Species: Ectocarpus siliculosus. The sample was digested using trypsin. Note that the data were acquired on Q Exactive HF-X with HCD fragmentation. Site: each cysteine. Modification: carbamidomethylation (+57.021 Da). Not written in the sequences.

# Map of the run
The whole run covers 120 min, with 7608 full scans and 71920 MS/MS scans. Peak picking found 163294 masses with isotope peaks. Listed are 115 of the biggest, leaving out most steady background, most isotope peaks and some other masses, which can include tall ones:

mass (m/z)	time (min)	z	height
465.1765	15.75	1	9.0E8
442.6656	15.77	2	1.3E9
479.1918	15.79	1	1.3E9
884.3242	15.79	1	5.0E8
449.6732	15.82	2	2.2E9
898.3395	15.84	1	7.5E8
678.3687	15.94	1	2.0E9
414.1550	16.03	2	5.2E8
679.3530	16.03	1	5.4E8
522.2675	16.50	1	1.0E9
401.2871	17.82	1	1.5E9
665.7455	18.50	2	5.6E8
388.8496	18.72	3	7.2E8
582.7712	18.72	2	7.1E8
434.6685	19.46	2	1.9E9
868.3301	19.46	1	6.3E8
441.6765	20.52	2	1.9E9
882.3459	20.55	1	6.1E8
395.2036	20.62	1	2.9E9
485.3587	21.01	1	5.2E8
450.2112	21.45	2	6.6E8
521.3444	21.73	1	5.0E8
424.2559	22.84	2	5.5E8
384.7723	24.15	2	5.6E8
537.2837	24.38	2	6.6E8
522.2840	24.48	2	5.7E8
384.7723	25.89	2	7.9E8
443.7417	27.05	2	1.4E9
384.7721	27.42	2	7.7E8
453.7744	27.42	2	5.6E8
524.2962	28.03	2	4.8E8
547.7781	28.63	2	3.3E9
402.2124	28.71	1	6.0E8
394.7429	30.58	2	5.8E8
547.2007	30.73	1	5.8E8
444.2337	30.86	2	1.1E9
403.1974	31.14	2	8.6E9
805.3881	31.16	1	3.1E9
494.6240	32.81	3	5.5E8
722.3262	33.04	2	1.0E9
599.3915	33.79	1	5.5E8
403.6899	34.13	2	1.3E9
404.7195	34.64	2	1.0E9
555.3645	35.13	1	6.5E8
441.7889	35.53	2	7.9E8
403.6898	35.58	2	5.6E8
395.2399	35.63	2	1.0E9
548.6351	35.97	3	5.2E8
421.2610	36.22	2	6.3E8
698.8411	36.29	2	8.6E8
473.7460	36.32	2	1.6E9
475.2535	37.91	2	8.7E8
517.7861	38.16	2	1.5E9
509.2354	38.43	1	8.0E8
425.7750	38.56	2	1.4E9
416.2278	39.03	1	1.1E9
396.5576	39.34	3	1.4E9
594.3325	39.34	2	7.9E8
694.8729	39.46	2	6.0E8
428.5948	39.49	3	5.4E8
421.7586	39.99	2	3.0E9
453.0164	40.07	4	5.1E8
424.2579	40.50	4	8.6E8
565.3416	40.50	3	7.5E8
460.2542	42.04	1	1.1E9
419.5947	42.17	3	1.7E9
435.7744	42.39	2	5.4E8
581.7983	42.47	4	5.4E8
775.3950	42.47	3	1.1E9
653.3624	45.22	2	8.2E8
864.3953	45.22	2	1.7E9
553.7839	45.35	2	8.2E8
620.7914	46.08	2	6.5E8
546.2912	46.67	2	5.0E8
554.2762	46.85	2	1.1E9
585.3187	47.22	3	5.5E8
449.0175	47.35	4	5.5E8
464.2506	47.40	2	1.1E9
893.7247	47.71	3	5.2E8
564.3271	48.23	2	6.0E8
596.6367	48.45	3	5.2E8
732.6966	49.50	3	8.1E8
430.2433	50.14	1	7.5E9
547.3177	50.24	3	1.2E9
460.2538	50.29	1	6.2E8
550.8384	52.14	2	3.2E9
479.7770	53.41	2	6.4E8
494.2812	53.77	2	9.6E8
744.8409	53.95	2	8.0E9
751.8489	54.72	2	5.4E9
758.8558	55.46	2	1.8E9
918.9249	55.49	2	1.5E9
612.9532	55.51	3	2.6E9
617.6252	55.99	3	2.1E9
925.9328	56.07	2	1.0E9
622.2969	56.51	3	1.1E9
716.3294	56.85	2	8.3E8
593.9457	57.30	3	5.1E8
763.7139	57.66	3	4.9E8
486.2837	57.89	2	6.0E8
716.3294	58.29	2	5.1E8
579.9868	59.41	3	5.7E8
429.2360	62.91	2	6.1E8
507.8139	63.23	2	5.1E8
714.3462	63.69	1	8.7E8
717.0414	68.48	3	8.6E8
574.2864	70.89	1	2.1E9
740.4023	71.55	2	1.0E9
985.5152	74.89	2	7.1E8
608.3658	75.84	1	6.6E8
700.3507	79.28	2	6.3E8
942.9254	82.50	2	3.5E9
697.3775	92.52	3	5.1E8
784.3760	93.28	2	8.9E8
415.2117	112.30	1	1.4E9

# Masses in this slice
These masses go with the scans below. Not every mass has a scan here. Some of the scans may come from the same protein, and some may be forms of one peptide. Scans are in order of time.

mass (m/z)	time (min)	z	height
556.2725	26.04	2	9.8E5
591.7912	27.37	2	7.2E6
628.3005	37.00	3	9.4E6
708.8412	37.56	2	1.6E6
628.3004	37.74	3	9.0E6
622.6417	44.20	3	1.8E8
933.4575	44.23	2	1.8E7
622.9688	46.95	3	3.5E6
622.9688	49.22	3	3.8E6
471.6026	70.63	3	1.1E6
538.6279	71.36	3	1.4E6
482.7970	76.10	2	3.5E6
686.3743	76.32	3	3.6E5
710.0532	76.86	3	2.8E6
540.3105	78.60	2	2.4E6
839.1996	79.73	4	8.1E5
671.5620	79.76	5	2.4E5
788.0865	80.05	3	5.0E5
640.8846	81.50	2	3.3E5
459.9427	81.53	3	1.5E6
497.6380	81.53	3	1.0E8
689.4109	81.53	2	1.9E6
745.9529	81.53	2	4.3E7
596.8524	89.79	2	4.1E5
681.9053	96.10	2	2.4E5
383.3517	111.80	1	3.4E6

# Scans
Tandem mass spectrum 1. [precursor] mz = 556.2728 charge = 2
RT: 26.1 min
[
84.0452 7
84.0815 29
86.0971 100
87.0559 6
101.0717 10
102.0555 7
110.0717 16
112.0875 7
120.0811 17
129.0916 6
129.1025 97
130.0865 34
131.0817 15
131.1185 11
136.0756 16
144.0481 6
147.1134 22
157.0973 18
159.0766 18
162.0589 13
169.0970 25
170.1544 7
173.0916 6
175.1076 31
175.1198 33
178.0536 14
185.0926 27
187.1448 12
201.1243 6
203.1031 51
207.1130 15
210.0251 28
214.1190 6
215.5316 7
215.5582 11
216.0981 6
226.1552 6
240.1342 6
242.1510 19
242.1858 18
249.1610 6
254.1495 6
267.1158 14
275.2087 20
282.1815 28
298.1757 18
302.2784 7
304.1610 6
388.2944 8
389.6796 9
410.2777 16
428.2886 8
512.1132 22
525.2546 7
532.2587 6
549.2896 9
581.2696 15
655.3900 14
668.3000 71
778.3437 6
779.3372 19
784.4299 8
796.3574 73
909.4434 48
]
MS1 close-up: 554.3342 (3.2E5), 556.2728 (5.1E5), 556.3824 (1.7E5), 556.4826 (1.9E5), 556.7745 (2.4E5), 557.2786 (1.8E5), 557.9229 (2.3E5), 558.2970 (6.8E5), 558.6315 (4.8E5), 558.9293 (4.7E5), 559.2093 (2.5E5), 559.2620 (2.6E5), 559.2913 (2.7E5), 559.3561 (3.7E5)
Proposed peptides:
- TTIQSNYER - 99%
From: Manganese stabilising protein (PsbO, D8LG03)
Fragment ions: 84.0452 (immonium E-H2O); 86.0971 (immonium L/I); 87.0559 (immonium N); 101.0717 (immonium Q); 102.0555 (immonium E); 112.0875 (immonium R-NH3); 136.0756 (immonium Y); 175.1076 (a2); 175.1198 (y1); 185.0926 (b2-H2O); 203.1031 (b2); 216.0981 (internal QS); 242.1510 (internal IQ); 298.1757 (b3-H2O); 304.1610 (y2); 389.6796 (y6-H2O++); 581.2696 (y4); 668.3000 (y5); 778.3437 (y6-H2O); 779.3372 (y6-NH3); 796.3574 (y6); 909.4434 (y7)

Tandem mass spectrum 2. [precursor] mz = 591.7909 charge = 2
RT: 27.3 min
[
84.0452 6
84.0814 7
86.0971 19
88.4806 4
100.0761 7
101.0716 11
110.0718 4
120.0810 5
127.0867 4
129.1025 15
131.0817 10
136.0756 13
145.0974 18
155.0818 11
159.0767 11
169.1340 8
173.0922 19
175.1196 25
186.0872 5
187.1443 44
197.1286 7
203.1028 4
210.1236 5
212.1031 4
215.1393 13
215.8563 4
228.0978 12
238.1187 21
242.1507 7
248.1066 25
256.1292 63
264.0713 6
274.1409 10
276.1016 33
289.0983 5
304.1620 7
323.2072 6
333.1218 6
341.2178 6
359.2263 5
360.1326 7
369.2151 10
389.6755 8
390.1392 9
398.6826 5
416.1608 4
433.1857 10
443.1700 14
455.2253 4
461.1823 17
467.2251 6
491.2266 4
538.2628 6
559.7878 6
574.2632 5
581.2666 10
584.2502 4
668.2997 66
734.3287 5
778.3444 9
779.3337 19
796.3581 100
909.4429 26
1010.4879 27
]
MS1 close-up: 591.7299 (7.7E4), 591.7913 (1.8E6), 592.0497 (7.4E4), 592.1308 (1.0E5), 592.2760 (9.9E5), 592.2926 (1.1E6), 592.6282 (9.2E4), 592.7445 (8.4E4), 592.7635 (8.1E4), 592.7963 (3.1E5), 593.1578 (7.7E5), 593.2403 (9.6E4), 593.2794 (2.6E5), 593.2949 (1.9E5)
Against scan 1, this peptide measures about 71.04 Da heavier. Shared peaks include scan 1's y1, y2, y4, y5, y6 and y7. Moved by the same mass: scan 1's b2 to 274.1409 (b3 here).
Proposed peptides:
- ATTIQSNYER - 99%
From: Manganese stabilising protein (PsbO, D8LG03)
Fragment ions: 84.0452 (immonium E-H2O); 86.0971 (immonium L/I); 101.0716 (immonium Q); 136.0756 (immonium Y); 145.0974 (a2); 155.0818 (b2-H2O); 173.0922 (b2); 175.1196 (y1); 187.1443 (internal TI-CO); 197.1286 (internal TI-H2O); 203.1028 (internal TT); 215.1393 (internal TI); 242.1507 (internal IQ); 256.1292 (b3-H2O); 274.1409 (b3); 304.1620 (y2); 369.2151 (b4-H2O); 389.6755 (y6-H2O++); 398.6826 (y6++); 455.2253 (y7++); 467.2251 (y3); 581.2666 (y4); 668.2997 (y5); 778.3444 (y6-H2O); 779.3337 (y6-NH3); 796.3581 (y6); 909.4429 (y7); 1010.4879 (y8)

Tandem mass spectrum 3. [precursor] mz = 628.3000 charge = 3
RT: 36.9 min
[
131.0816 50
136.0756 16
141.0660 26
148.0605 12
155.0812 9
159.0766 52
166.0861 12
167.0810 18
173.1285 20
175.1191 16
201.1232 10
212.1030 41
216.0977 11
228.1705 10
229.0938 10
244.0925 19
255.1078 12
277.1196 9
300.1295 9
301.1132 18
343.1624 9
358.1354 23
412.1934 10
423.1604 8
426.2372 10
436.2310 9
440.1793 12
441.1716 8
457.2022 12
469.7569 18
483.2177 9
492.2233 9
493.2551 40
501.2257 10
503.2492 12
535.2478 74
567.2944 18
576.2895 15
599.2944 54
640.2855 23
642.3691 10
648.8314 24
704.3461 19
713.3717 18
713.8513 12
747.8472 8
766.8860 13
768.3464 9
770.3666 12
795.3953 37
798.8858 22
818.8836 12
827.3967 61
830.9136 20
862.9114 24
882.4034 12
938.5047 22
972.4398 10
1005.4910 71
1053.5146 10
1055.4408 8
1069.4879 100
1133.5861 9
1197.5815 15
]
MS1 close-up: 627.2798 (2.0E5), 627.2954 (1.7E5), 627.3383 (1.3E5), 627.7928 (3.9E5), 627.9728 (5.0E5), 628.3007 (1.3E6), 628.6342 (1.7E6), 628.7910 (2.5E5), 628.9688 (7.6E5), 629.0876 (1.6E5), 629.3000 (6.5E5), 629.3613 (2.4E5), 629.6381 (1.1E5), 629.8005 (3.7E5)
Proposed peptides:
- ASAGGN[Deamidated]QVKPGFQM[Oxidation]GGGFR - 60%
- ASAGGNQ[Deamidated]VKPGFQM[Oxidation]GGGFR - 35%
The peaks do not settle the modification site.
From: Manganese stabilising protein (PsbO, D8LG03)
Fragment ions for the first candidate: 131.0816 (a2); 141.0660 (b2-H2O); 155.0812 (internal PG); 159.0766 (b2); 175.1191 (y1); 212.1030 (b3-H2O); 216.0977 (internal SAG); 228.1705 (internal VK); 244.0925 (internal N[Deamidated]Q); 301.1132 (internal GN[Deamidated]Q); 343.1624 (internal N[Deamidated]QV); 358.1354 (internal GGN[Deamidated]Q); 436.2310 (y4); 441.1716 (b6-H2O); 493.2551 (y5); 503.2492 (y10-CH4SO++); 535.2478 (y10++); 567.2944 (y11-CH4SO++); 576.2895 (y6-CH4SO); 599.2944 (y11++); 640.2855 (y6); 648.8314 (y12++); 704.3461 (y13-NH3++); 766.8860 (y15-CH4SO++); 768.3464 (y7); 770.3666 (y14++); 795.3953 (y16-CH4SO++); 798.8858 (y15++); 818.8836 (y16-NH3++); 827.3967 (y16++); 830.9136 (y17-CH4SO++); 862.9114 (y17++); 972.4398 (y9); 1005.4910 (y10-CH4SO); 1069.4879 (y10); 1133.5861 (y11-CH4SO); 1197.5815 (y11)

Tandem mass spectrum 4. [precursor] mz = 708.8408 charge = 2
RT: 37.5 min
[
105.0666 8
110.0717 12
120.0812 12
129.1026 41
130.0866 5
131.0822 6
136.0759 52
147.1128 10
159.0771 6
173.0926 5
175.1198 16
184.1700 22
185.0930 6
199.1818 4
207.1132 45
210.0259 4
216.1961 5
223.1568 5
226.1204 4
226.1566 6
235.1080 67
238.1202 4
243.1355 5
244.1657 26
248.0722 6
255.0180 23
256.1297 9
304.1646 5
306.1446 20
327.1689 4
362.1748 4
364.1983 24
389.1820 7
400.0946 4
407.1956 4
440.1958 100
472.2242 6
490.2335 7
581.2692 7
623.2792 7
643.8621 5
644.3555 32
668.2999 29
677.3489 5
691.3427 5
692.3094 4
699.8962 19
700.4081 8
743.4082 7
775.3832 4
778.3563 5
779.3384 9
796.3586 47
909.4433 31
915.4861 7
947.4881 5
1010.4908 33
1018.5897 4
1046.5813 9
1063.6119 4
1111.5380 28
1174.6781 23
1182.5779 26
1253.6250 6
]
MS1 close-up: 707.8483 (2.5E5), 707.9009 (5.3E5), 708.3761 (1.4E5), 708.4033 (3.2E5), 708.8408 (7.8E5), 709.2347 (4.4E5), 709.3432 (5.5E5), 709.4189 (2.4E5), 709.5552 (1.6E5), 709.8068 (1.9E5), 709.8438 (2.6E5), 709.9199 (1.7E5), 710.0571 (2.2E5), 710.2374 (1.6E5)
Compared with scan 2, the neutral mass is about 234.10 Da heavier. Recurring here: scan 2's y1, y2, y4, y5, y6, y7 and y8. Shifted by that mass: scan 2's b2 to 407.1956 (b4 here).
Proposed peptides:
- YAATTIQSNYER - 99%
From: Manganese stabilising protein (PsbO, D8LG03)
Fragment ions: 136.0759 (immonium Y); 173.0926 (internal AT); 175.1198 (y1); 207.1132 (a2); 235.1080 (b2); 304.1646 (y2); 306.1446 (b3); 389.1820 (b4-H2O); 407.1956 (b4); 490.2335 (b5-H2O); 581.2692 (y4); 668.2999 (y5); 778.3563 (y6-H2O); 779.3384 (y6-NH3); 796.3586 (y6); 909.4433 (y7); 1010.4908 (y8); 1111.5380 (y9); 1182.5779 (y10); 1253.6250 (y11)

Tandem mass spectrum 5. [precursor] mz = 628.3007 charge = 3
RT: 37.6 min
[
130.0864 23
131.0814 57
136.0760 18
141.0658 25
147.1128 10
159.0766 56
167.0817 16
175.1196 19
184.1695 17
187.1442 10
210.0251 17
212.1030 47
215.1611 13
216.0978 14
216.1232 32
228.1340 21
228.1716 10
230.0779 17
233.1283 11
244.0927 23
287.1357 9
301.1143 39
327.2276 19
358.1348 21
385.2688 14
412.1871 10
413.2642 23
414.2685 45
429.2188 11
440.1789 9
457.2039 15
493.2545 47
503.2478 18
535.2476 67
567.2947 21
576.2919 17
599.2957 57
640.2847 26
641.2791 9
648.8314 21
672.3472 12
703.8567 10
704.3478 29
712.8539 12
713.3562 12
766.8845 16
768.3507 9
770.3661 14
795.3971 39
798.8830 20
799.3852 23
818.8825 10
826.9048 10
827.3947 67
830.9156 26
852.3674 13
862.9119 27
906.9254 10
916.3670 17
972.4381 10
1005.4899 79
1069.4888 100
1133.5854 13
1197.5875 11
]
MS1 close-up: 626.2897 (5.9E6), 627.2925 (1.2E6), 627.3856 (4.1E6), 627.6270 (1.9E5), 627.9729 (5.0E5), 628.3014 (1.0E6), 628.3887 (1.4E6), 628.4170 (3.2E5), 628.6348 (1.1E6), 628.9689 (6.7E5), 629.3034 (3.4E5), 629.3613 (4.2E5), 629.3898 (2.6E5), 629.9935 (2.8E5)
Proposed peptides:
- ASAGGN[Deamidated]QVKPGFQM[Oxidation]GGGFR - 60%
- ASAGGNQ[Deamidated]VKPGFQM[Oxidation]GGGFR - 40%
The peaks do not settle the modification site.
From: Manganese stabilising protein (PsbO, D8LG03)
Fragment ions for the first candidate: 131.0814 (a2); 141.0658 (b2-H2O); 159.0766 (b2); 175.1196 (y1); 212.1030 (b3-H2O); 216.0978 (internal SAG); 228.1340 (internal QV); 228.1716 (internal VK); 230.0779 (internal GGN[Deamidated]); 244.0927 (internal N[Deamidated]Q); 287.1357 (b4); 301.1143 (internal GN[Deamidated]Q); 358.1348 (internal GGN[Deamidated]Q); 493.2545 (y5); 503.2478 (y10-CH4SO++); 535.2476 (y10++); 567.2947 (y11-CH4SO++); 576.2919 (y6-CH4SO); 599.2957 (y11++); 640.2847 (y6); 648.8314 (y12++); 704.3478 (y13-NH3++); 712.8539 (y13++); 713.3562 (y13++ 13C); 766.8845 (y15-CH4SO++); 768.3507 (y7); 770.3661 (y14++); 795.3971 (y16-CH4SO++); 798.8830 (y15++); 799.3852 (y15++ 13C); 818.8825 (y16-NH3++); 827.3947 (y16++); 830.9156 (y17-CH4SO++); 862.9119 (y17++); 972.4381 (y9); 1005.4899 (y10-CH4SO); 1069.4888 (y10); 1133.5854 (y11-CH4SO); 1197.5875 (y11)

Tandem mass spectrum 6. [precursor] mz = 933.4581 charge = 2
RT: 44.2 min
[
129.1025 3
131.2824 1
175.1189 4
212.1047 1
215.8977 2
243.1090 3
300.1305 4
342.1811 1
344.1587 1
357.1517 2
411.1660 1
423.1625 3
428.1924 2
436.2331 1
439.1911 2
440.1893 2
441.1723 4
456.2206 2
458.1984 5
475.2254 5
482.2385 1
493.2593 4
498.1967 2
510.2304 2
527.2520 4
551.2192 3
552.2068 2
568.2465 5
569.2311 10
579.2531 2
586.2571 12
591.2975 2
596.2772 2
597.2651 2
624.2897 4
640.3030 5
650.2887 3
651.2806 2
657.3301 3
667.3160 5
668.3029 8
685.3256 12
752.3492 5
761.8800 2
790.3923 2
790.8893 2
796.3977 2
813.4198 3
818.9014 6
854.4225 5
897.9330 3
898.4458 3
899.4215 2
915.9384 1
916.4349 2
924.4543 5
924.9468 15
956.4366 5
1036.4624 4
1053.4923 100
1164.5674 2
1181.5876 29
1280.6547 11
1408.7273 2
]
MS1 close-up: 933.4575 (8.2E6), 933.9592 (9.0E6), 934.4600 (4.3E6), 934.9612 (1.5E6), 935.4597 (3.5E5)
Proposed peptides:
- ASAGGNQVKPGFQMGGGFR - 99%
From: Manganese stabilising protein (PsbO, D8LG03)
Fragment ions: 175.1189 (y1); 212.1047 (b3-H2O); 243.1090 (internal NQ); 300.1305 (internal GNQ); 344.1587 (b5); 357.1517 (internal GGNQ); 436.2331 (y4); 440.1893 (b6-H2O); 441.1723 (b6-NH3); 458.1984 (b6); 527.2520 (y10++); 568.2465 (b7-H2O); 569.2311 (b7-NH3); 586.2571 (b7); 591.2975 (y11++); 624.2897 (y6); 657.3301 (a8); 667.3160 (b8-H2O); 668.3029 (b8-NH3); 685.3256 (b8); 752.3492 (y7); 761.8800 (y14++); 790.3923 (y15++); 790.8893 (y15++ 13C); 796.3977 (b9-NH3); 813.4198 (b9); 818.9014 (y16++); 854.4225 (y17++); 897.9330 (y18++); 899.4215 (y8); 924.4543 (precursor-H2O++); 924.9468 (precursor-NH3++); 956.4366 (y9); 1036.4624 (y10-NH3); 1053.4923 (y10); 1164.5674 (y11-NH3); 1181.5876 (y11); 1280.6547 (y12)

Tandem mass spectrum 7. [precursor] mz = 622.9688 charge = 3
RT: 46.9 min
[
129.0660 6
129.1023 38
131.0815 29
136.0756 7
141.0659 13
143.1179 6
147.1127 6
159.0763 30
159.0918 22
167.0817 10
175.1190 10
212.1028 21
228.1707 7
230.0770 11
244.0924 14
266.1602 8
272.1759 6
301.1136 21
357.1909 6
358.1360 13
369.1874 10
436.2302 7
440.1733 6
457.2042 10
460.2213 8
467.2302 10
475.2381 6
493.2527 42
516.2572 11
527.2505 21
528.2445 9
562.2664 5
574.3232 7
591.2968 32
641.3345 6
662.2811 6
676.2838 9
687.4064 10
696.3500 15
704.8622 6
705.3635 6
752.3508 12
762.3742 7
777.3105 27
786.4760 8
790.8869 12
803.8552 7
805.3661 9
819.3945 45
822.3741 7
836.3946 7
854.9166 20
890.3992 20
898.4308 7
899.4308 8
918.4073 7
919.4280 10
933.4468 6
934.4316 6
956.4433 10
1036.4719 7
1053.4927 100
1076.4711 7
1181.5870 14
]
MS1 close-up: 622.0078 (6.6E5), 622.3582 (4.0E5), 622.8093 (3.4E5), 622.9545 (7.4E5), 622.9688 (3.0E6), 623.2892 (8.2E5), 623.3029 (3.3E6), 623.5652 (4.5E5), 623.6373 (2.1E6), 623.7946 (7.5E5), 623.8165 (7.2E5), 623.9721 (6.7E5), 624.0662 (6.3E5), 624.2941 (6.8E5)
Relative to scan 6, this peptide measures about 0.98 Da heavier. Recurring here: that scan's y1, y4, y7, y9, y10, y10++, y11 and y11++. Shifted by that mass, divided by the ion's charge: that scan's y14++ to 762.3742, y15++ to 790.8869, y16++ to 819.3945, y17++ to 854.9166, y18++ to 898.4308.
Proposed peptides:
- ASAGGN[Deamidated]QVKPGFQMGGGFR - 85%
- ASAGGNQ[Deamidated]VKPGFQMGGGFR - 10%
The peaks do not settle the modification site.
From: Manganese stabilising protein (PsbO, D8LG03)
Fragment ions for the first candidate: 129.0660 (internal AG); 131.0815 (a2); 141.0659 (b2-H2O); 159.0763 (b2); 175.1190 (y1); 212.1028 (b3-H2O); 228.1707 (internal VK); 230.0770 (internal GGN[Deamidated]); 244.0924 (internal N[Deamidated]Q); 301.1136 (internal GN[Deamidated]Q); 358.1360 (internal GGN[Deamidated]Q); 436.2302 (y4); 493.2527 (y5); 527.2505 (y10++); 591.2968 (y11++); 696.3500 (y13-NH3++); 704.8622 (y13++); 705.3635 (y13++ 13C); 752.3508 (y7); 762.3742 (y14++); 790.8869 (y15++); 819.3945 (y16++); 854.9166 (y17++); 898.4308 (y18++); 956.4433 (y9); 1036.4719 (y10-NH3); 1053.4927 (y10); 1181.5870 (y11)

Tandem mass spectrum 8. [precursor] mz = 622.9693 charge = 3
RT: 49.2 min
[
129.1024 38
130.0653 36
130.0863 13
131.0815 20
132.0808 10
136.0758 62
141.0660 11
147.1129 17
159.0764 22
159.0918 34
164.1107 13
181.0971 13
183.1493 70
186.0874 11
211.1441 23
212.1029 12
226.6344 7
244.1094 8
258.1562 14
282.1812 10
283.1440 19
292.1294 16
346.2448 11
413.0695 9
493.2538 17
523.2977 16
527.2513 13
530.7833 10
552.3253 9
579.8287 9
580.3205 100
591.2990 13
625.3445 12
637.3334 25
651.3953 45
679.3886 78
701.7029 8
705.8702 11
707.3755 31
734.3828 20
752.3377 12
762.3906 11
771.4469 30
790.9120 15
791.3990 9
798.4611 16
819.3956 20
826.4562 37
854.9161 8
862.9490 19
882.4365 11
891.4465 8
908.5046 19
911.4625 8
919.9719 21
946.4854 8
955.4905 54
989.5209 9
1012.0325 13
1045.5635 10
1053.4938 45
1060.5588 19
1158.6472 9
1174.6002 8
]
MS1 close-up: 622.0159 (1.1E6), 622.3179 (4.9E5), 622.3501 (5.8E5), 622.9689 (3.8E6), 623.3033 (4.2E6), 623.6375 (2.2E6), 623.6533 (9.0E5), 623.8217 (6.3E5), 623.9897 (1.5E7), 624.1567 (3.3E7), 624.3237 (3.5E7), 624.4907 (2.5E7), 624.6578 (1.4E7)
Same precursor as scan 7, but 2 min later. Shared peaks include that scan's b2, y5, y10, y10++, y11++, y16++ and y17++.
Proposed peptides:
- ASAGGN[Deamidated]QVKPGFQMGGGFR - 55%
- ASAGGNQ[Deamidated]VKPGFQMGGGFR - 30%
The peaks do not settle the modification site.
From: Manganese stabilising protein (PsbO, D8LG03)
Fragment ions for the first candidate: 131.0815 (a2); 141.0660 (b2-H2O); 159.0764 (b2); 212.1029 (b3-H2O); 493.2538 (y5); 527.2513 (y10++); 591.2990 (y11++); 819.3956 (y16++); 854.9161 (y17++); 911.4625 (b10); 1053.4938 (y10)

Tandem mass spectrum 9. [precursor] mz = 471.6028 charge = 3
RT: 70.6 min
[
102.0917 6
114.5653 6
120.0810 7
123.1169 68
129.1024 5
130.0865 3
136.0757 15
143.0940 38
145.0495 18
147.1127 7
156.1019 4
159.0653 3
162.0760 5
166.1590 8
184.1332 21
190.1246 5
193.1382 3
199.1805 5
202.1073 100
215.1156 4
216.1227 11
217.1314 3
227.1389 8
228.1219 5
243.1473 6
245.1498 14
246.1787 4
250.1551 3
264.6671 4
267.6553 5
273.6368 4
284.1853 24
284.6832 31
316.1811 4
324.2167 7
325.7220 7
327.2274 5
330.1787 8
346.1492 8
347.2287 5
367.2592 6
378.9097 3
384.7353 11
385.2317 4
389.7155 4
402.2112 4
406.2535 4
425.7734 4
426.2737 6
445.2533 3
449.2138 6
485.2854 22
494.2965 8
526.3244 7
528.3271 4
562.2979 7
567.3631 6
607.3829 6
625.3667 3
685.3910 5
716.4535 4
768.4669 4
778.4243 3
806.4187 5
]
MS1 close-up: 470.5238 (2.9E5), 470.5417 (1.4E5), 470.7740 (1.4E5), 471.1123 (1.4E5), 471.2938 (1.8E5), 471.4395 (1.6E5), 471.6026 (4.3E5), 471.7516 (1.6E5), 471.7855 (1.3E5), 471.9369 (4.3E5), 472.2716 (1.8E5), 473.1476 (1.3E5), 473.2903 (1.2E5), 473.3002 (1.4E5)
Proposed peptides:
- YERIPFLFTVK - 90%
From: Manganese stabilising protein (PsbO, D8LG03)
Fragment ions: 120.0810 (immonium F); 129.1024 (y1-H2O); 130.0865 (y1-NH3); 136.0757 (immonium Y); 147.1127 (y1); 246.1787 (y2); 330.1787 (b5++); 347.2287 (y3); 449.2138 (b3); 494.2965 (y4); 562.2979 (b4); 607.3829 (y5); 625.3667 (y10++); 778.4243 (a6); 806.4187 (b6)

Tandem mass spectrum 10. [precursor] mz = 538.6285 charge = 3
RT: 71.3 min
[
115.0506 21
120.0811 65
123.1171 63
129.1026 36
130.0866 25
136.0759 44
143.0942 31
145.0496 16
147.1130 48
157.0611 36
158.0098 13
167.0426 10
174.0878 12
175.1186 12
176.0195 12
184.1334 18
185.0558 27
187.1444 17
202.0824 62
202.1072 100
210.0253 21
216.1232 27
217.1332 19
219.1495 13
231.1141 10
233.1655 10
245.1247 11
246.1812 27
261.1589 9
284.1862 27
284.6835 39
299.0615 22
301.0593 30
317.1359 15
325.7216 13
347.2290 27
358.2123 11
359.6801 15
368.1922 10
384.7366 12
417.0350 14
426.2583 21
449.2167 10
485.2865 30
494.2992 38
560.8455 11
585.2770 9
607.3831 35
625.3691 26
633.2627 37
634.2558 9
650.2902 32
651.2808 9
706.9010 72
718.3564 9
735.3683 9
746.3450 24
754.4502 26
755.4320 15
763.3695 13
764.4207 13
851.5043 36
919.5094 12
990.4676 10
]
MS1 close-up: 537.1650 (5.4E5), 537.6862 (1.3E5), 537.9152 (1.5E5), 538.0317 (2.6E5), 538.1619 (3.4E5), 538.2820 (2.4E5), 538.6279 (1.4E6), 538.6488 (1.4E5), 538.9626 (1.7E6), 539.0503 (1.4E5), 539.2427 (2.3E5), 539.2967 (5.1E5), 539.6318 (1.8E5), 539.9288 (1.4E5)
Compared with scan 9, this peptide measures about 201.08 Da heavier. Shared peaks include scan 9's y1, y2, y3, y4, y5 and y10++. Shifted by that mass: that scan's b3 to 650.2902 (b5 here), b4 to 763.3695 (b6 here).
Proposed peptides:
- SNYERIPFLFTVK - 99%
From: Manganese stabilising protein (PsbO, D8LG03)
Fragment ions: 120.0811 (immonium F); 129.1026 (y1-H2O); 130.0866 (y1-NH3); 136.0759 (immonium Y); 147.1130 (y1); 174.0878 (a2); 185.0558 (b2-NH3); 202.0824 (b2); 233.1655 (internal FL-CO); 246.1812 (y2); 261.1589 (internal FL); 317.1359 (b5-NH3++); 347.2290 (y3); 358.2123 (internal IPF); 426.2583 (y7++); 449.2167 (internal YER); 494.2992 (y4); 560.8455 (y9++); 607.3831 (y5); 625.3691 (y10++); 633.2627 (b5-NH3); 650.2902 (b5); 706.9010 (y11++); 746.3450 (b6-NH3); 754.4502 (y6); 763.3695 (b6); 851.5043 (y7); 990.4676 (b8-NH3)

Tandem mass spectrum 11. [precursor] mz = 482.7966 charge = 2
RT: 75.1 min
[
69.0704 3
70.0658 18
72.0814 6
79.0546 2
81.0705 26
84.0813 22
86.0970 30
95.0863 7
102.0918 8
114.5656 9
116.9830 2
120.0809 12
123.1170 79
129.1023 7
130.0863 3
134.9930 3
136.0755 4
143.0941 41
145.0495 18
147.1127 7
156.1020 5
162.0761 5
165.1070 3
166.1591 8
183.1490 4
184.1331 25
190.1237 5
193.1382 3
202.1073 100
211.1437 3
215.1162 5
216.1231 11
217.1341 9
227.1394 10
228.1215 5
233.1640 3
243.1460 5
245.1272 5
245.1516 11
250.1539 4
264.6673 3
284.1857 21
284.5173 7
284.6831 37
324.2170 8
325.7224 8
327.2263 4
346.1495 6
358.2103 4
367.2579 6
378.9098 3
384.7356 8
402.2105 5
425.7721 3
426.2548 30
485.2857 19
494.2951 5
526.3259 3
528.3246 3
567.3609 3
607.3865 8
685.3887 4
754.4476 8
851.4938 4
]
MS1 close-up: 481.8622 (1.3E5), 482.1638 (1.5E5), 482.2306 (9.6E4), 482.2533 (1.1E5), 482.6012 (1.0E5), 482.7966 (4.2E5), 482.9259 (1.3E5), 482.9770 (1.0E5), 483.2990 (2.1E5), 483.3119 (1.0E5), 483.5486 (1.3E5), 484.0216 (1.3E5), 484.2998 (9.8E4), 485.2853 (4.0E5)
Compared with scan 9, this peptide measures about 448.21 Da lighter. Shared peaks include scan 9's y1, y4 and y5. Moved by the same mass: scan 9's b6 to 358.2103 (b3 here).
Proposed peptides:
- IPFLFTVK - 99%
From: Manganese stabilising protein (PsbO, D8LG03)
Fragment ions: 70.0658 (immonium P); 72.0814 (immonium V); 84.0813 (immonium K-NH3); 86.0970 (immonium L/I); 120.0809 (immonium F); 129.1023 (y1-H2O); 130.0863 (y1-NH3); 147.1127 (y1); 183.1490 (a2); 211.1437 (b2); 358.2103 (b3); 426.2548 (y7++); 494.2951 (y4); 607.3865 (y5); 754.4476 (y6); 851.4938 (y7)

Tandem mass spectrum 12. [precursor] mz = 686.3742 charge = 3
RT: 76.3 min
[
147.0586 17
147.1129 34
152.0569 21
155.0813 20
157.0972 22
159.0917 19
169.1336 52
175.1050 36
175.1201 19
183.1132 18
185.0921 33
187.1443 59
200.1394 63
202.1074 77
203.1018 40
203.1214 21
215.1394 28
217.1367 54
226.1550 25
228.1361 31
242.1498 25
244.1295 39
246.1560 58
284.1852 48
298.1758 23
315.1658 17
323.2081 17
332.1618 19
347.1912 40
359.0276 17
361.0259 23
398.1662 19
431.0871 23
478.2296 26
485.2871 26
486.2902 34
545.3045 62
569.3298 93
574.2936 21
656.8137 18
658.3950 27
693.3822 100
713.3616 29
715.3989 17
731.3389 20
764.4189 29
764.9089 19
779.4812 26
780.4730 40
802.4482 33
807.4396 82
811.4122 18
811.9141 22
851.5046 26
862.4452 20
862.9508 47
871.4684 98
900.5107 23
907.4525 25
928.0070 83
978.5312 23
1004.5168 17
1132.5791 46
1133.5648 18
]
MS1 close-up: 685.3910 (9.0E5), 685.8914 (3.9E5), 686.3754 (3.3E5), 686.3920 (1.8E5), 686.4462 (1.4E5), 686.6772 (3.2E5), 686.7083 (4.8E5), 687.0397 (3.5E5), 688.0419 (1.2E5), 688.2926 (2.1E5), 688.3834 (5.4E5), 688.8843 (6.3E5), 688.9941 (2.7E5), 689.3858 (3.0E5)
Proposed peptides:
- TTIQSNYERIPFLFTVK - 90%
From: Manganese stabilising protein (PsbO, D8LG03)
Fragment ions: 147.1129 (y1); 175.1050 (a2); 185.0921 (b2-H2O); 203.1018 (b2); 298.1758 (b3-H2O); 807.4396 (y13++); 851.5046 (y7); 862.9508 (y14-NH3++); 871.4684 (y14++); 928.0070 (y15++); 978.5312 (y16++)

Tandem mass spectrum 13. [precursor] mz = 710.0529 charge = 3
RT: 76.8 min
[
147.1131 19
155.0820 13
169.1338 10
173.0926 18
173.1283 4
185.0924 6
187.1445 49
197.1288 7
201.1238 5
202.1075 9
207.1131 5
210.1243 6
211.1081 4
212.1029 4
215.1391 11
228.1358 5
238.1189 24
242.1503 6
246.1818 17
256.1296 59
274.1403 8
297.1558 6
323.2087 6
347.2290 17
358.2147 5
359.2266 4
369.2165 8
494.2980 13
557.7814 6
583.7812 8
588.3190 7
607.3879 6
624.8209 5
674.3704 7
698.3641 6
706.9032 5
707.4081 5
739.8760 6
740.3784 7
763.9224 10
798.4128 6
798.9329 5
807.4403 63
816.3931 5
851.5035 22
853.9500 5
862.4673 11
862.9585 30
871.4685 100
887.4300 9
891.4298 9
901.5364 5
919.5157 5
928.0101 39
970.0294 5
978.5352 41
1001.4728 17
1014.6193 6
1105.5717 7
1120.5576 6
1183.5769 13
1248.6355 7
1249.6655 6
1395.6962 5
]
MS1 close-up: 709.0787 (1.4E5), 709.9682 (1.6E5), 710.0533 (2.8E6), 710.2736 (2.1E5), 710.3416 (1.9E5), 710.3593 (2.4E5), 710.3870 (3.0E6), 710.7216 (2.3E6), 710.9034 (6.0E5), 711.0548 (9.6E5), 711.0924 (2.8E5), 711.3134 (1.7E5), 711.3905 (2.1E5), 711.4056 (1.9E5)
Compared with scan 12, this peptide measures about 71.04 Da heavier. The peaks in common include that scan's y1, y7, y13++, y14++, y15++ and y16++. Shifted by that mass: that scan's b2 to 274.1403 (b3 here).
Proposed peptides:
- ATTIQSNYERIPFLFTVK - 99%
From: Manganese stabilising protein (PsbO, D8LG03)
Fragment ions: 147.1131 (y1); 155.0820 (b2-H2O); 173.0926 (b2); 173.1283 (internal TV-CO); 187.1445 (internal TI-CO); 197.1288 (internal TI-H2O); 201.1238 (internal TV); 215.1391 (internal TI); 242.1503 (internal IQ); 246.1818 (y2); 256.1296 (b3-H2O); 274.1403 (b3); 347.2290 (y3); 358.2147 (internal IPF); 369.2165 (b4-H2O); 494.2980 (y4); 607.3879 (y5); 706.9032 (y11++); 707.4081 (y11++ 13C); 763.9224 (y12++); 798.9329 (y13-NH3++); 807.4403 (y13++); 851.5035 (y7); 862.4673 (y14-H2O++); 862.9585 (y14-NH3++); 871.4685 (y14++); 928.0101 (y15++); 970.0294 (y16-NH3++); 978.5352 (y16++)

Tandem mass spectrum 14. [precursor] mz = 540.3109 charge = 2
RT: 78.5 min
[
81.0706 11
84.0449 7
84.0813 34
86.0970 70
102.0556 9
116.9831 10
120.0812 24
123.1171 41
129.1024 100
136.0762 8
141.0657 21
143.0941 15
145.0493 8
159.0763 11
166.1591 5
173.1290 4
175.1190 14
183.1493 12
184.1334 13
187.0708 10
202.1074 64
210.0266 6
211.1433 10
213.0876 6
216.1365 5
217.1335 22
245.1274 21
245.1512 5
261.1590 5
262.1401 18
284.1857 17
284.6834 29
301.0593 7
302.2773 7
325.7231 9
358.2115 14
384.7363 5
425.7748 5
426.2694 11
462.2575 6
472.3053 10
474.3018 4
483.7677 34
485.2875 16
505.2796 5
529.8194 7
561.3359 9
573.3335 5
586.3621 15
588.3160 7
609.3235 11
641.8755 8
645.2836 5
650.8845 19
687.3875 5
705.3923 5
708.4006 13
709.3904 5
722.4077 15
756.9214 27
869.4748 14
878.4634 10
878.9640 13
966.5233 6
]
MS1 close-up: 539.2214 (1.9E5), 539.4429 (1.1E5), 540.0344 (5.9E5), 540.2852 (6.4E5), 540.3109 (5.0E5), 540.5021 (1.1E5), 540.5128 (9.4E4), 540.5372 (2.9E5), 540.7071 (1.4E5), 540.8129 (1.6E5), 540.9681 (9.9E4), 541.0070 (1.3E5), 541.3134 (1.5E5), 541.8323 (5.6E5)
Against scan 11, this peptide measures about 115.03 Da heavier. The peaks in common include that scan's b2 and b3. Moved by the same mass: scan 11's y1 to 262.1401 (y2 here), y4 to 609.3235 (y5 here), y5 to 722.4077 (y6 here), y6 to 869.4748 (y7 here), y7 to 966.5233 (y8 here).
Proposed peptides:
- IPFLFTVKD - 99%
From: Manganese stabilising protein (PsbO, D8LG03)
Fragment ions: 84.0813 (immonium K-NH3); 86.0970 (immonium L/I); 120.0812 (immonium F); 183.1493 (a2); 211.1433 (b2); 262.1401 (y2); 358.2115 (b3); 462.2575 (y4); 483.7677 (y8++); 505.2796 (internal PFLF); 609.3235 (y5); 705.3923 (internal PFLFTV); 722.4077 (y6); 869.4748 (y7); 966.5233 (y8)

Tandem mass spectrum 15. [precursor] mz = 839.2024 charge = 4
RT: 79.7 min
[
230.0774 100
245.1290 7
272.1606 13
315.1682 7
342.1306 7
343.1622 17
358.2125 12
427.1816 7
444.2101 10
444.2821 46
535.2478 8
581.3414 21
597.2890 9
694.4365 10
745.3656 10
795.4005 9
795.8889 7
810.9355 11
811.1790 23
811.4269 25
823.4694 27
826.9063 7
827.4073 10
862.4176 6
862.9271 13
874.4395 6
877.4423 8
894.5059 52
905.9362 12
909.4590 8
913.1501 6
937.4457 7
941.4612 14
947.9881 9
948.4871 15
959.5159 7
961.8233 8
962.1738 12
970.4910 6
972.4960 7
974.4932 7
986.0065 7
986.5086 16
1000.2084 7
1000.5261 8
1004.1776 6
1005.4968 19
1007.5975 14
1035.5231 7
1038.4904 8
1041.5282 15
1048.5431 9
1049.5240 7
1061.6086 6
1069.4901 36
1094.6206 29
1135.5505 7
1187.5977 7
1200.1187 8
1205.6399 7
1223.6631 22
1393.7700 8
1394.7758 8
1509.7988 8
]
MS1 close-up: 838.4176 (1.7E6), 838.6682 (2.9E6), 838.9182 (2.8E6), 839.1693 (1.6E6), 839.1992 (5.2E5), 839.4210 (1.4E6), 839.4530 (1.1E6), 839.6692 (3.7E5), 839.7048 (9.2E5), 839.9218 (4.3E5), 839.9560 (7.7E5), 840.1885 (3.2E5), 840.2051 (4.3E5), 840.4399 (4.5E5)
Proposed peptides:
- IPFLFTVKDLVAKASAGGNQVKPGFQM[Oxidation]GGGFR - 90%
From: Manganese stabilising protein (PsbO, D8LG03)
Fragment ions: 358.2125 (b3); 535.2478 (y10++); 810.9355 (y31++++); 811.1790 (y31++++ 13C); 811.4269 (y31++++ 13C2); 826.9063 (y16++); 827.4073 (y16++ 13C); 862.4176 (y17++); 862.9271 (y17++ 13C); 905.9362 (y18++); 909.4590 (y19-CH4SO++); 941.4612 (y19++); 961.8233 (y28+++); 1005.4968 (y20++); 1048.5431 (y30+++); 1061.6086 (b9); 1069.4901 (y10)

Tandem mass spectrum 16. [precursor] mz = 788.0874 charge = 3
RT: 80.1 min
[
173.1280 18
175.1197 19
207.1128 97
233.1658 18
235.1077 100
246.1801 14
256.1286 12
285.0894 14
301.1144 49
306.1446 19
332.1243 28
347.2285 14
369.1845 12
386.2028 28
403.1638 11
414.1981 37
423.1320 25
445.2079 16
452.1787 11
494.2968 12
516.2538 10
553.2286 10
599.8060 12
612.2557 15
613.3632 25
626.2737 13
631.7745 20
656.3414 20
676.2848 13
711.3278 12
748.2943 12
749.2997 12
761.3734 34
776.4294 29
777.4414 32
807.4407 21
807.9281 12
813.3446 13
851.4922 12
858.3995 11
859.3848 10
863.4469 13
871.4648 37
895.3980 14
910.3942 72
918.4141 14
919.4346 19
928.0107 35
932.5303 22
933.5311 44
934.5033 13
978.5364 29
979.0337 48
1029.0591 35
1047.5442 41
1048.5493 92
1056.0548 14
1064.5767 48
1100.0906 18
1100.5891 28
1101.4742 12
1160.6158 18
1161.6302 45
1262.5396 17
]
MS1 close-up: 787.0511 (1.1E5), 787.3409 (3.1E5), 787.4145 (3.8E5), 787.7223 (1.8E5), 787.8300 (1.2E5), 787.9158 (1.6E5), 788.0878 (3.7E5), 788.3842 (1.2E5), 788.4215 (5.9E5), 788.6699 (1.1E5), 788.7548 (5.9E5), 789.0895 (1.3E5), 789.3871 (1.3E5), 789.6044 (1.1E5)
Compared with scan 13, the neutral mass is about 234.10 Da heavier. Recurring here: scan 13's y2, y3, y4, y7, y13++, y14++, y15++ and y16++.
Proposed peptides:
- YAATTIQSNYERIPFLFTVK - 99%
From: Manganese stabilising protein (PsbO, D8LG03)
Fragment ions: 207.1128 (a2); 235.1077 (b2); 246.1801 (y2); 306.1446 (b3); 347.2285 (y3); 494.2968 (y4); 807.4407 (y13++); 851.4922 (y7); 871.4648 (y14++); 928.0107 (y15++); 978.5364 (y16++); 979.0337 (y16++ 13C); 1029.0591 (y17++); 1056.0548 (y18-NH3++); 1064.5767 (y18++); 1100.0906 (y19++); 1100.5891 (y19++ 13C)

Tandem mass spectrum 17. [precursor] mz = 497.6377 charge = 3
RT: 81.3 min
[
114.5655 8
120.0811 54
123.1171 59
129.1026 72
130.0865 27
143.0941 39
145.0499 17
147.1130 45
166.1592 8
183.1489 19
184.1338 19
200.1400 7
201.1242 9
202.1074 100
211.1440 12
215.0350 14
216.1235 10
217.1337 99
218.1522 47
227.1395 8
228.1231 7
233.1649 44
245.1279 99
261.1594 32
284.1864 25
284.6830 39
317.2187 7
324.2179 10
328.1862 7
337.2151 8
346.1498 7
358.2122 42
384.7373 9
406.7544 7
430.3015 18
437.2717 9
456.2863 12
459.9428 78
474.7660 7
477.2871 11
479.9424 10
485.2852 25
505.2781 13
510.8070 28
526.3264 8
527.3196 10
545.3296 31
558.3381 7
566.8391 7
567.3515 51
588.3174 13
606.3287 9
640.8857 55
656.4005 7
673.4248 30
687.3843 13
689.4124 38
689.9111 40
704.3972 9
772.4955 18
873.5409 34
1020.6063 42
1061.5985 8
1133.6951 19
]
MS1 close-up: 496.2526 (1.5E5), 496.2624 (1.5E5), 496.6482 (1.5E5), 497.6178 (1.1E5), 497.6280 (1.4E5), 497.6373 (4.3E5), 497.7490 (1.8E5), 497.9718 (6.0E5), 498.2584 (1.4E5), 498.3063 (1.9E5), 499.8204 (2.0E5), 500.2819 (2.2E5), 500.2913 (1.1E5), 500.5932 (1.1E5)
Compared with scan 14, this peptide measures about 411.28 Da heavier. Shared peaks include scan 14's b2 and b3. Moved by the same mass, divided by the ion's charge: scan 14's y2 to 673.4248 (y6 here), y4 to 873.5409 (y8 here), y5 to 1020.6063 (y9 here), y6 to 1133.6951 (y10 here), y8++ to 689.4124 (y12++ here).
Proposed peptides:
- IPFLFTVKDLVAK - 99%
From: Manganese stabilising protein (PsbO, D8LG03)
Fragment ions: 120.0811 (immonium F); 129.1026 (y1-H2O); 130.0865 (y1-NH3); 147.1130 (y1); 183.1489 (a2); 200.1400 (y2-H2O); 201.1242 (y2-NH3); 211.1440 (b2); 217.1337 (internal PF-CO); 218.1522 (y2); 233.1649 (internal FL-CO); 245.1279 (internal PF); 261.1594 (internal FL); 317.2187 (y3); 328.1862 (internal DLV); 337.2151 (y6++); 358.2122 (b3); 430.3015 (y4); 437.2717 (y8++); 459.9428 (y12+++); 505.2781 (internal PFLF); 510.8070 (y9++); 527.3196 (y5-H2O); 545.3296 (y5); 558.3381 (y10-H2O++); 567.3515 (y10++); 606.3287 (internal PFLFT); 640.8857 (y11++); 656.4005 (y6-NH3); 673.4248 (y6); 689.4124 (y12++); 689.9111 (y12++ 13C); 772.4955 (y7); 873.5409 (y8); 1020.6063 (y9); 1061.5985 (b9); 1133.6951 (y10)

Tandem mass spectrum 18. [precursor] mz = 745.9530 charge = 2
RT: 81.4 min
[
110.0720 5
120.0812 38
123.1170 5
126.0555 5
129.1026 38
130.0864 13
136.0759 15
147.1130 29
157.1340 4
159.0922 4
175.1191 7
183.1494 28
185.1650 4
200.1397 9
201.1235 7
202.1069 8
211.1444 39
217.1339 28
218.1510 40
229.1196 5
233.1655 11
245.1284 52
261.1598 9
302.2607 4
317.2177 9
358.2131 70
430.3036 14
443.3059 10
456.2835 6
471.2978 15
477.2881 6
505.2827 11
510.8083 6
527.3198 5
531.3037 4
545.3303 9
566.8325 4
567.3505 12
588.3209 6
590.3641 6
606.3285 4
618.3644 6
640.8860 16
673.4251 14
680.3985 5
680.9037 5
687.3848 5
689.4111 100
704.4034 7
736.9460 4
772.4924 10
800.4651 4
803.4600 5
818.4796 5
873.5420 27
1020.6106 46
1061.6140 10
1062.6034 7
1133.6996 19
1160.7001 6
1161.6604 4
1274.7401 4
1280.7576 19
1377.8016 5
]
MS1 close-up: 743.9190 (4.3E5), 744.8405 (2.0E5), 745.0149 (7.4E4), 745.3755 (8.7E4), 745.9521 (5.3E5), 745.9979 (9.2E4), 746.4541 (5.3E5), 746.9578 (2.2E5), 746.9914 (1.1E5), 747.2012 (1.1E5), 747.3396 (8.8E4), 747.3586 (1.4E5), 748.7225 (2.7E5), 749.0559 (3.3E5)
Same neutral mass as scan 17, in a different charge state and at about the same time. Recurring here: scan 17's y7, y8, y9, y9++, y10, y10++, y11++ and y12++.
Proposed peptides:
- IPFLFTVKDLVAK - 99%
From: Manganese stabilising protein (PsbO, D8LG03)
Fragment ions: 120.0812 (immonium F); 129.1026 (y1-H2O); 130.0864 (y1-NH3); 147.1130 (y1); 183.1494 (a2); 200.1397 (y2-H2O); 201.1235 (y2-NH3); 211.1444 (b2); 217.1339 (internal PF-CO); 218.1510 (y2); 229.1196 (internal DL); 233.1655 (internal FL-CO); 245.1284 (internal PF); 261.1598 (internal FL); 317.2177 (y3); 358.2131 (b3); 430.3036 (y4); 456.2835 (internal VKDL); 471.2978 (b4); 505.2827 (internal PFLF); 510.8083 (y9++); 527.3198 (y5-H2O); 531.3037 (b9++); 545.3303 (y5); 567.3505 (y10++); 606.3285 (internal PFLFT); 618.3644 (b5); 640.8860 (y11++); 673.4251 (y6); 680.9037 (y12-NH3++); 689.4111 (y12++); 736.9460 (precursor-H2O++); 772.4924 (y7); 800.4651 (b7-H2O); 818.4796 (b7); 873.5420 (y8); 1020.6106 (y9); 1061.6140 (b9); 1133.6996 (y10); 1280.7576 (y11)

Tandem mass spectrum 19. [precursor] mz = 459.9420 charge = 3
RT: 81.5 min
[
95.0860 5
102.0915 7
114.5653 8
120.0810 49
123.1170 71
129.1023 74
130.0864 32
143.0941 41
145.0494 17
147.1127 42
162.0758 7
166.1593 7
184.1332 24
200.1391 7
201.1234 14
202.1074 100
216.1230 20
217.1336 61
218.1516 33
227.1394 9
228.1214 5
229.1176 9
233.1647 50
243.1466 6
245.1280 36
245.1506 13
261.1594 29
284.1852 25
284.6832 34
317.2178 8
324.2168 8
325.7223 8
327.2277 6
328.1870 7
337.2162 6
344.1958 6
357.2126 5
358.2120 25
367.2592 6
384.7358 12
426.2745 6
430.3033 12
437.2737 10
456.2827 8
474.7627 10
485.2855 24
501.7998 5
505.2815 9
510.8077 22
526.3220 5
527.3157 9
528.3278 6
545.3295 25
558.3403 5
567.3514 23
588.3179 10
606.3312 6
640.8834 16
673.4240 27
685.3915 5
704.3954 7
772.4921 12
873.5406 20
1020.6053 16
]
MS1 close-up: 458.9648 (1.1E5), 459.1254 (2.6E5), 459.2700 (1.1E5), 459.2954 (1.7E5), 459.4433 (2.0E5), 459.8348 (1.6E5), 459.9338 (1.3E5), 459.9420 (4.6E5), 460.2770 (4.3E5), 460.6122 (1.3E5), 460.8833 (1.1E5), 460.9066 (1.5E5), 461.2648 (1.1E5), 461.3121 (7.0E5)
Relative to scan 17, this peptide measures about 113.09 Da lighter. The two peak together, so the shorter may have broken off the longer in the ion source. Shared peaks include scan 17's y6++, y7, y8, y8++, y9, y9++, y10++ and y11++. Shifted by that mass: that scan's b3 to 245.1280 (b2 here).
Proposed peptides:
- PFLFTVKDLVAK - 99%
From: Manganese stabilising protein (PsbO, D8LG03)
Fragment ions: 120.0810 (immonium F); 129.1023 (y1-H2O); 130.0864 (y1-NH3); 147.1127 (y1); 200.1391 (y2-H2O); 201.1234 (y2-NH3); 217.1336 (a2); 218.1516 (y2); 229.1176 (internal DL); 233.1647 (internal FL-CO); 245.1280 (b2); 261.1594 (internal FL); 317.2178 (y3); 328.1870 (internal DLV); 337.2162 (y6++); 357.2126 (internal KDL); 358.2120 (b3); 430.3033 (y4); 437.2737 (y8++); 456.2827 (internal VKDL); 474.7627 (b8++); 501.7998 (y9-H2O++); 505.2815 (b4); 510.8077 (y9++); 527.3157 (y5-H2O); 545.3295 (y5); 558.3403 (y10-H2O++); 567.3514 (y10++); 588.3179 (b5-H2O); 606.3312 (b5); 640.8834 (y11++); 673.4240 (y6); 772.4921 (y7); 873.5406 (y8); 1020.6053 (y9)

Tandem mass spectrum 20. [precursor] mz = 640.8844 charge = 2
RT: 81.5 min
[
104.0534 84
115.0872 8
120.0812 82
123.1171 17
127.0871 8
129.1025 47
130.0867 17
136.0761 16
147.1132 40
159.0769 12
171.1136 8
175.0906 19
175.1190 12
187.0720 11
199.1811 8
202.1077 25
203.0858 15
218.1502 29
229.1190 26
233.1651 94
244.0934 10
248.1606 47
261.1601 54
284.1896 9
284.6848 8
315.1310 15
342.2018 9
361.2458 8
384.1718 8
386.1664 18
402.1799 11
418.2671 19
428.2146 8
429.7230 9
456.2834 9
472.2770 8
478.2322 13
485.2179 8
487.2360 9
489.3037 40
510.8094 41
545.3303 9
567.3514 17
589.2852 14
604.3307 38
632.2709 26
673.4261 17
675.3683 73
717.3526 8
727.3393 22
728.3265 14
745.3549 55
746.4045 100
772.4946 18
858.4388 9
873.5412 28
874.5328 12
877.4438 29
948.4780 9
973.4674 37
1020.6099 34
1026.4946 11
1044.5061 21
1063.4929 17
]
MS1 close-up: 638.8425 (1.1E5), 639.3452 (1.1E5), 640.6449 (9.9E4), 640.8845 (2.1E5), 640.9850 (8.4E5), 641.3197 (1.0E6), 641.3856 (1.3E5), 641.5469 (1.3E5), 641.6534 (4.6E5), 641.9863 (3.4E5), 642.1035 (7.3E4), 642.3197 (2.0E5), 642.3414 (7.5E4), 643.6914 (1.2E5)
Relative to scan 19, this peptide measures about 97.05 Da lighter. The two peak together, so the shorter may have broken off the longer in the ion source. The peaks in common include that scan's y2, y5, y6, y7, y8, y9, y9++ and y10++. Shifted by that mass: scan 19's b3 to 261.1601 (b2 here).
Proposed peptides:
- FLFTVKDLVAK - 99%
From: Manganese stabilising protein (PsbO, D8LG03)
Fragment ions: 120.0812 (immonium F); 129.1025 (y1-H2O); 130.0867 (y1-NH3); 147.1132 (y1); 218.1502 (y2); 233.1651 (a2); 261.1601 (b2); 456.2834 (internal VKDL); 510.8094 (y9++); 545.3303 (y5); 567.3514 (y10++); 673.4261 (y6); 772.4946 (y7); 873.5412 (y8); 1020.6099 (y9)

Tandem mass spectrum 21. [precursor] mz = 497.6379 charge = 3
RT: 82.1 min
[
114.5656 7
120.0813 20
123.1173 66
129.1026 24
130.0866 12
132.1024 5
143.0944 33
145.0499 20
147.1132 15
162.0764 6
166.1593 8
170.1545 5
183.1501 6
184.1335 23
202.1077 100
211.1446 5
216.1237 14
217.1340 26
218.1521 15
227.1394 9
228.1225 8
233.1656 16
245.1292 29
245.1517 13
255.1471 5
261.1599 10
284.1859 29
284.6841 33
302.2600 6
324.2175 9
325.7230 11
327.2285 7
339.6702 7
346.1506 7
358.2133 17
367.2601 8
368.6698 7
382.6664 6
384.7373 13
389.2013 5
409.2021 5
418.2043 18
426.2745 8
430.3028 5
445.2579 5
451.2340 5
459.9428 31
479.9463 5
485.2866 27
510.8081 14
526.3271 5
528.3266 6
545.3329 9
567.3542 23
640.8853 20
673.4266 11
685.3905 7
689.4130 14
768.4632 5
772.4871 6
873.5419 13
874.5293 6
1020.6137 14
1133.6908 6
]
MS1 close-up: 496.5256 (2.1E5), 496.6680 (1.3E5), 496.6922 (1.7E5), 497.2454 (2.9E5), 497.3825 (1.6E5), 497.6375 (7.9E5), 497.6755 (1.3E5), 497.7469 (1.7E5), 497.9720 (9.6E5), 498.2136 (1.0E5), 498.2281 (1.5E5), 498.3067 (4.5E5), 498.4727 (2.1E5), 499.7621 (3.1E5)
The same neutral mass as scan 18, at another charge. Shared peaks include scan 18's y7, y8, y9, y9++, y10, y10++, y11++ and y12++.
Proposed peptides:
- IPFLFTVKDLVAK - 99%
From: Manganese stabilising protein (PsbO, D8LG03)
Fragment ions: 120.0813 (immonium F); 129.1026 (y1-H2O); 130.0866 (y1-NH3); 147.1132 (y1); 183.1501 (a2); 211.1446 (b2); 218.1521 (y2); 358.2133 (b3); 430.3028 (y4); 459.9428 (y12+++); 510.8081 (y9++); 545.3329 (y5); 567.3542 (y10++); 640.8853 (y11++); 673.4266 (y6); 689.4130 (y12++); 772.4871 (y7); 873.5419 (y8); 1020.6137 (y9); 1133.6908 (y10)

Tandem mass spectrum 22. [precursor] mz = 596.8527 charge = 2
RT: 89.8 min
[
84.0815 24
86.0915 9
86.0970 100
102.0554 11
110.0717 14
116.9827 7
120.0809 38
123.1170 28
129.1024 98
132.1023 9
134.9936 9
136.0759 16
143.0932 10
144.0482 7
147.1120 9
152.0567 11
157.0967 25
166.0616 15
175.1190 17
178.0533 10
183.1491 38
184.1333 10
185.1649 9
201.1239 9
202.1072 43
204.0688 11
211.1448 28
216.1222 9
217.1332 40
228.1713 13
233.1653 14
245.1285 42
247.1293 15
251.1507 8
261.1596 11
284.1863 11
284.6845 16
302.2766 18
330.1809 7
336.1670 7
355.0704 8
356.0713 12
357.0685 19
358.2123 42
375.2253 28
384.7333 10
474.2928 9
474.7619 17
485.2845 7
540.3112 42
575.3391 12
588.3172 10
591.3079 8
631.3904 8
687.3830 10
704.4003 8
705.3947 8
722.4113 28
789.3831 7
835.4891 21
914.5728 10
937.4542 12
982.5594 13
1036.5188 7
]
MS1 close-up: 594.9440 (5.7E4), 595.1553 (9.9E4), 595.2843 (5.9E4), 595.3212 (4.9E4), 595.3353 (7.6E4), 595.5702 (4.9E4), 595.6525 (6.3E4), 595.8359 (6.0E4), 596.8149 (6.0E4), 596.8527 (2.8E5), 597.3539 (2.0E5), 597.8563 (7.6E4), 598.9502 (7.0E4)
Against scan 14, the neutral mass is about 113.08 Da heavier. Shared peaks include that scan's b2 and b3. Moved by the same mass: scan 14's y2 to 375.2253 (y3 here), y4 to 575.3391 (y5 here), y5 to 722.4113 (y6 here), y6 to 835.4891 (y7 here), y7 to 982.5594 (y8 here).
Proposed peptides:
- IPFLFTVKDL - 99%
From: Manganese stabilising protein (PsbO, D8LG03)
Fragment ions: 84.0815 (immonium K-NH3); 86.0970 (immonium L/I); 120.0809 (immonium F); 132.1023 (y1); 183.1491 (a2); 211.1448 (b2); 247.1293 (y2); 358.2123 (b3); 375.2253 (y3); 474.2928 (y4); 540.3112 (y9++); 575.3391 (y5); 704.4003 (y6-H2O); 705.3947 (internal PFLFTV); 722.4113 (y6); 835.4891 (y7); 982.5594 (y8)

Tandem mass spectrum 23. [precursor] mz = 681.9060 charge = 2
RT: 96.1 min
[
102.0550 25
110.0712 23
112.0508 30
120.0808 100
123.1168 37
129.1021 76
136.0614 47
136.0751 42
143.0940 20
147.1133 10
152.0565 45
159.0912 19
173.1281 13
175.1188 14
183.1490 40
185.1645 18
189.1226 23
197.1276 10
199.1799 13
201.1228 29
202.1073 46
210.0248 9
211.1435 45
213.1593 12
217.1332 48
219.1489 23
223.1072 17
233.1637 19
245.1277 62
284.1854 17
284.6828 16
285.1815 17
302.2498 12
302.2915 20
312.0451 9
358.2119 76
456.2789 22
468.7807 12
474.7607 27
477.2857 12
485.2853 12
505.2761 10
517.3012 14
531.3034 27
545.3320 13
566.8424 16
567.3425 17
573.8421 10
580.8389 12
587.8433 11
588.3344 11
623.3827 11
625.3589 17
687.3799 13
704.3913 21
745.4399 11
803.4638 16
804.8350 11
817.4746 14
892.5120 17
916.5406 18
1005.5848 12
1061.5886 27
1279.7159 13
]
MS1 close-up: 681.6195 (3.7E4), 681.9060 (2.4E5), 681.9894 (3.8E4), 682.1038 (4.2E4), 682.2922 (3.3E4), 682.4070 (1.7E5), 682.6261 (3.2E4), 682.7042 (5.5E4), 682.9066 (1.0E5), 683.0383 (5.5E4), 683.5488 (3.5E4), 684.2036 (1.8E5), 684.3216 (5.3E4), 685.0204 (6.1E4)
Against scan 17, this peptide measures about 128.09 Da lighter. The peaks in common include scan 17's b2, b3 and b9. Shifted by that mass: that scan's y3 to 189.1226 (y2 here), y6 to 545.3320 (y5 here), y8 to 745.4399 (y7 here), y9 to 892.5120 (y8 here), y10 to 1005.5848 (y9 here).
Proposed peptides:
- IPFLFTVKDLVA - 99%
From: Manganese stabilising protein (PsbO, D8LG03)
Fragment ions: 120.0808 (immonium F); 183.1490 (a2); 189.1226 (y2); 211.1435 (b2); 358.2119 (b3); 456.2789 (internal VKDL); 505.2761 (internal PFLF); 531.3034 (b9++); 545.3320 (y5); 587.8433 (b10++); 625.3589 (y11++); 745.4399 (y7); 892.5120 (y8); 1005.5848 (y9); 1061.5886 (b9)

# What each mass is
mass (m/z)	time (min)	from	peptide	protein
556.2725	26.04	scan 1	TTIQSNYER	PsbO
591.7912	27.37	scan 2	ATTIQSNYER	PsbO
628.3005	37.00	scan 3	ASAGGN[Deamidated]QVKPGFQM[Oxidation]GGGFR (site uncertain)	PsbO
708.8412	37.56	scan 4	YAATTIQSNYER	PsbO
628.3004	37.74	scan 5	ASAGGN[Deamidated]QVKPGFQM[Oxidation]GGGFR (site uncertain)	PsbO
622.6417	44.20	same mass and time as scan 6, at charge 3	ASAGGNQVKPGFQMGGGFR	PsbO
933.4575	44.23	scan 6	ASAGGNQVKPGFQMGGGFR	PsbO
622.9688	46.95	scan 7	ASAGGN[Deamidated]QVKPGFQMGGGFR (site uncertain)	PsbO
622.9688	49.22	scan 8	ASAGGN[Deamidated]QVKPGFQMGGGFR (site uncertain)	PsbO
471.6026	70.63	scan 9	YERIPFLFTVK	PsbO
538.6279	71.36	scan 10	SNYERIPFLFTVK	PsbO
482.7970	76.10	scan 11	IPFLFTVK	PsbO
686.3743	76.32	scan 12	TTIQSNYERIPFLFTVK	PsbO
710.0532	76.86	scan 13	ATTIQSNYERIPFLFTVK	PsbO
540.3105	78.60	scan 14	IPFLFTVKD	PsbO
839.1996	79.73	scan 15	IPFLFTVKDLVAKASAGGNQVKPGFQM[Oxidation]GGGFR	PsbO
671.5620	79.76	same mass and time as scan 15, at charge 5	IPFLFTVKDLVAKASAGGNQVKPGFQM[Oxidation]GGGFR	PsbO
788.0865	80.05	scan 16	YAATTIQSNYERIPFLFTVK	PsbO
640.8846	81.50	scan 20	FLFTVKDLVAK	PsbO
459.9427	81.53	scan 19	PFLFTVKDLVAK	PsbO
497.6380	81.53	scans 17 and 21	IPFLFTVKDLVAK	PsbO
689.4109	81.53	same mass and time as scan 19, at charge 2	PFLFTVKDLVAK	PsbO
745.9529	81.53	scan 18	IPFLFTVKDLVAK	PsbO
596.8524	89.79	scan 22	IPFLFTVKDL	PsbO
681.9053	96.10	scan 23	IPFLFTVKDLVA	PsbO
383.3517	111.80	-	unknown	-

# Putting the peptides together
- Scans 1, 2, 3, 4, 5, 6, 7, 8, 9, 10, 11, 12, 13, 14, 15, 16, 17, 18, 19, 20, 21, 22 and 23: 17 peptides of Manganese stabilising protein (PsbO, D8LG03). These scans cover residues 180-223 of its 325 residues.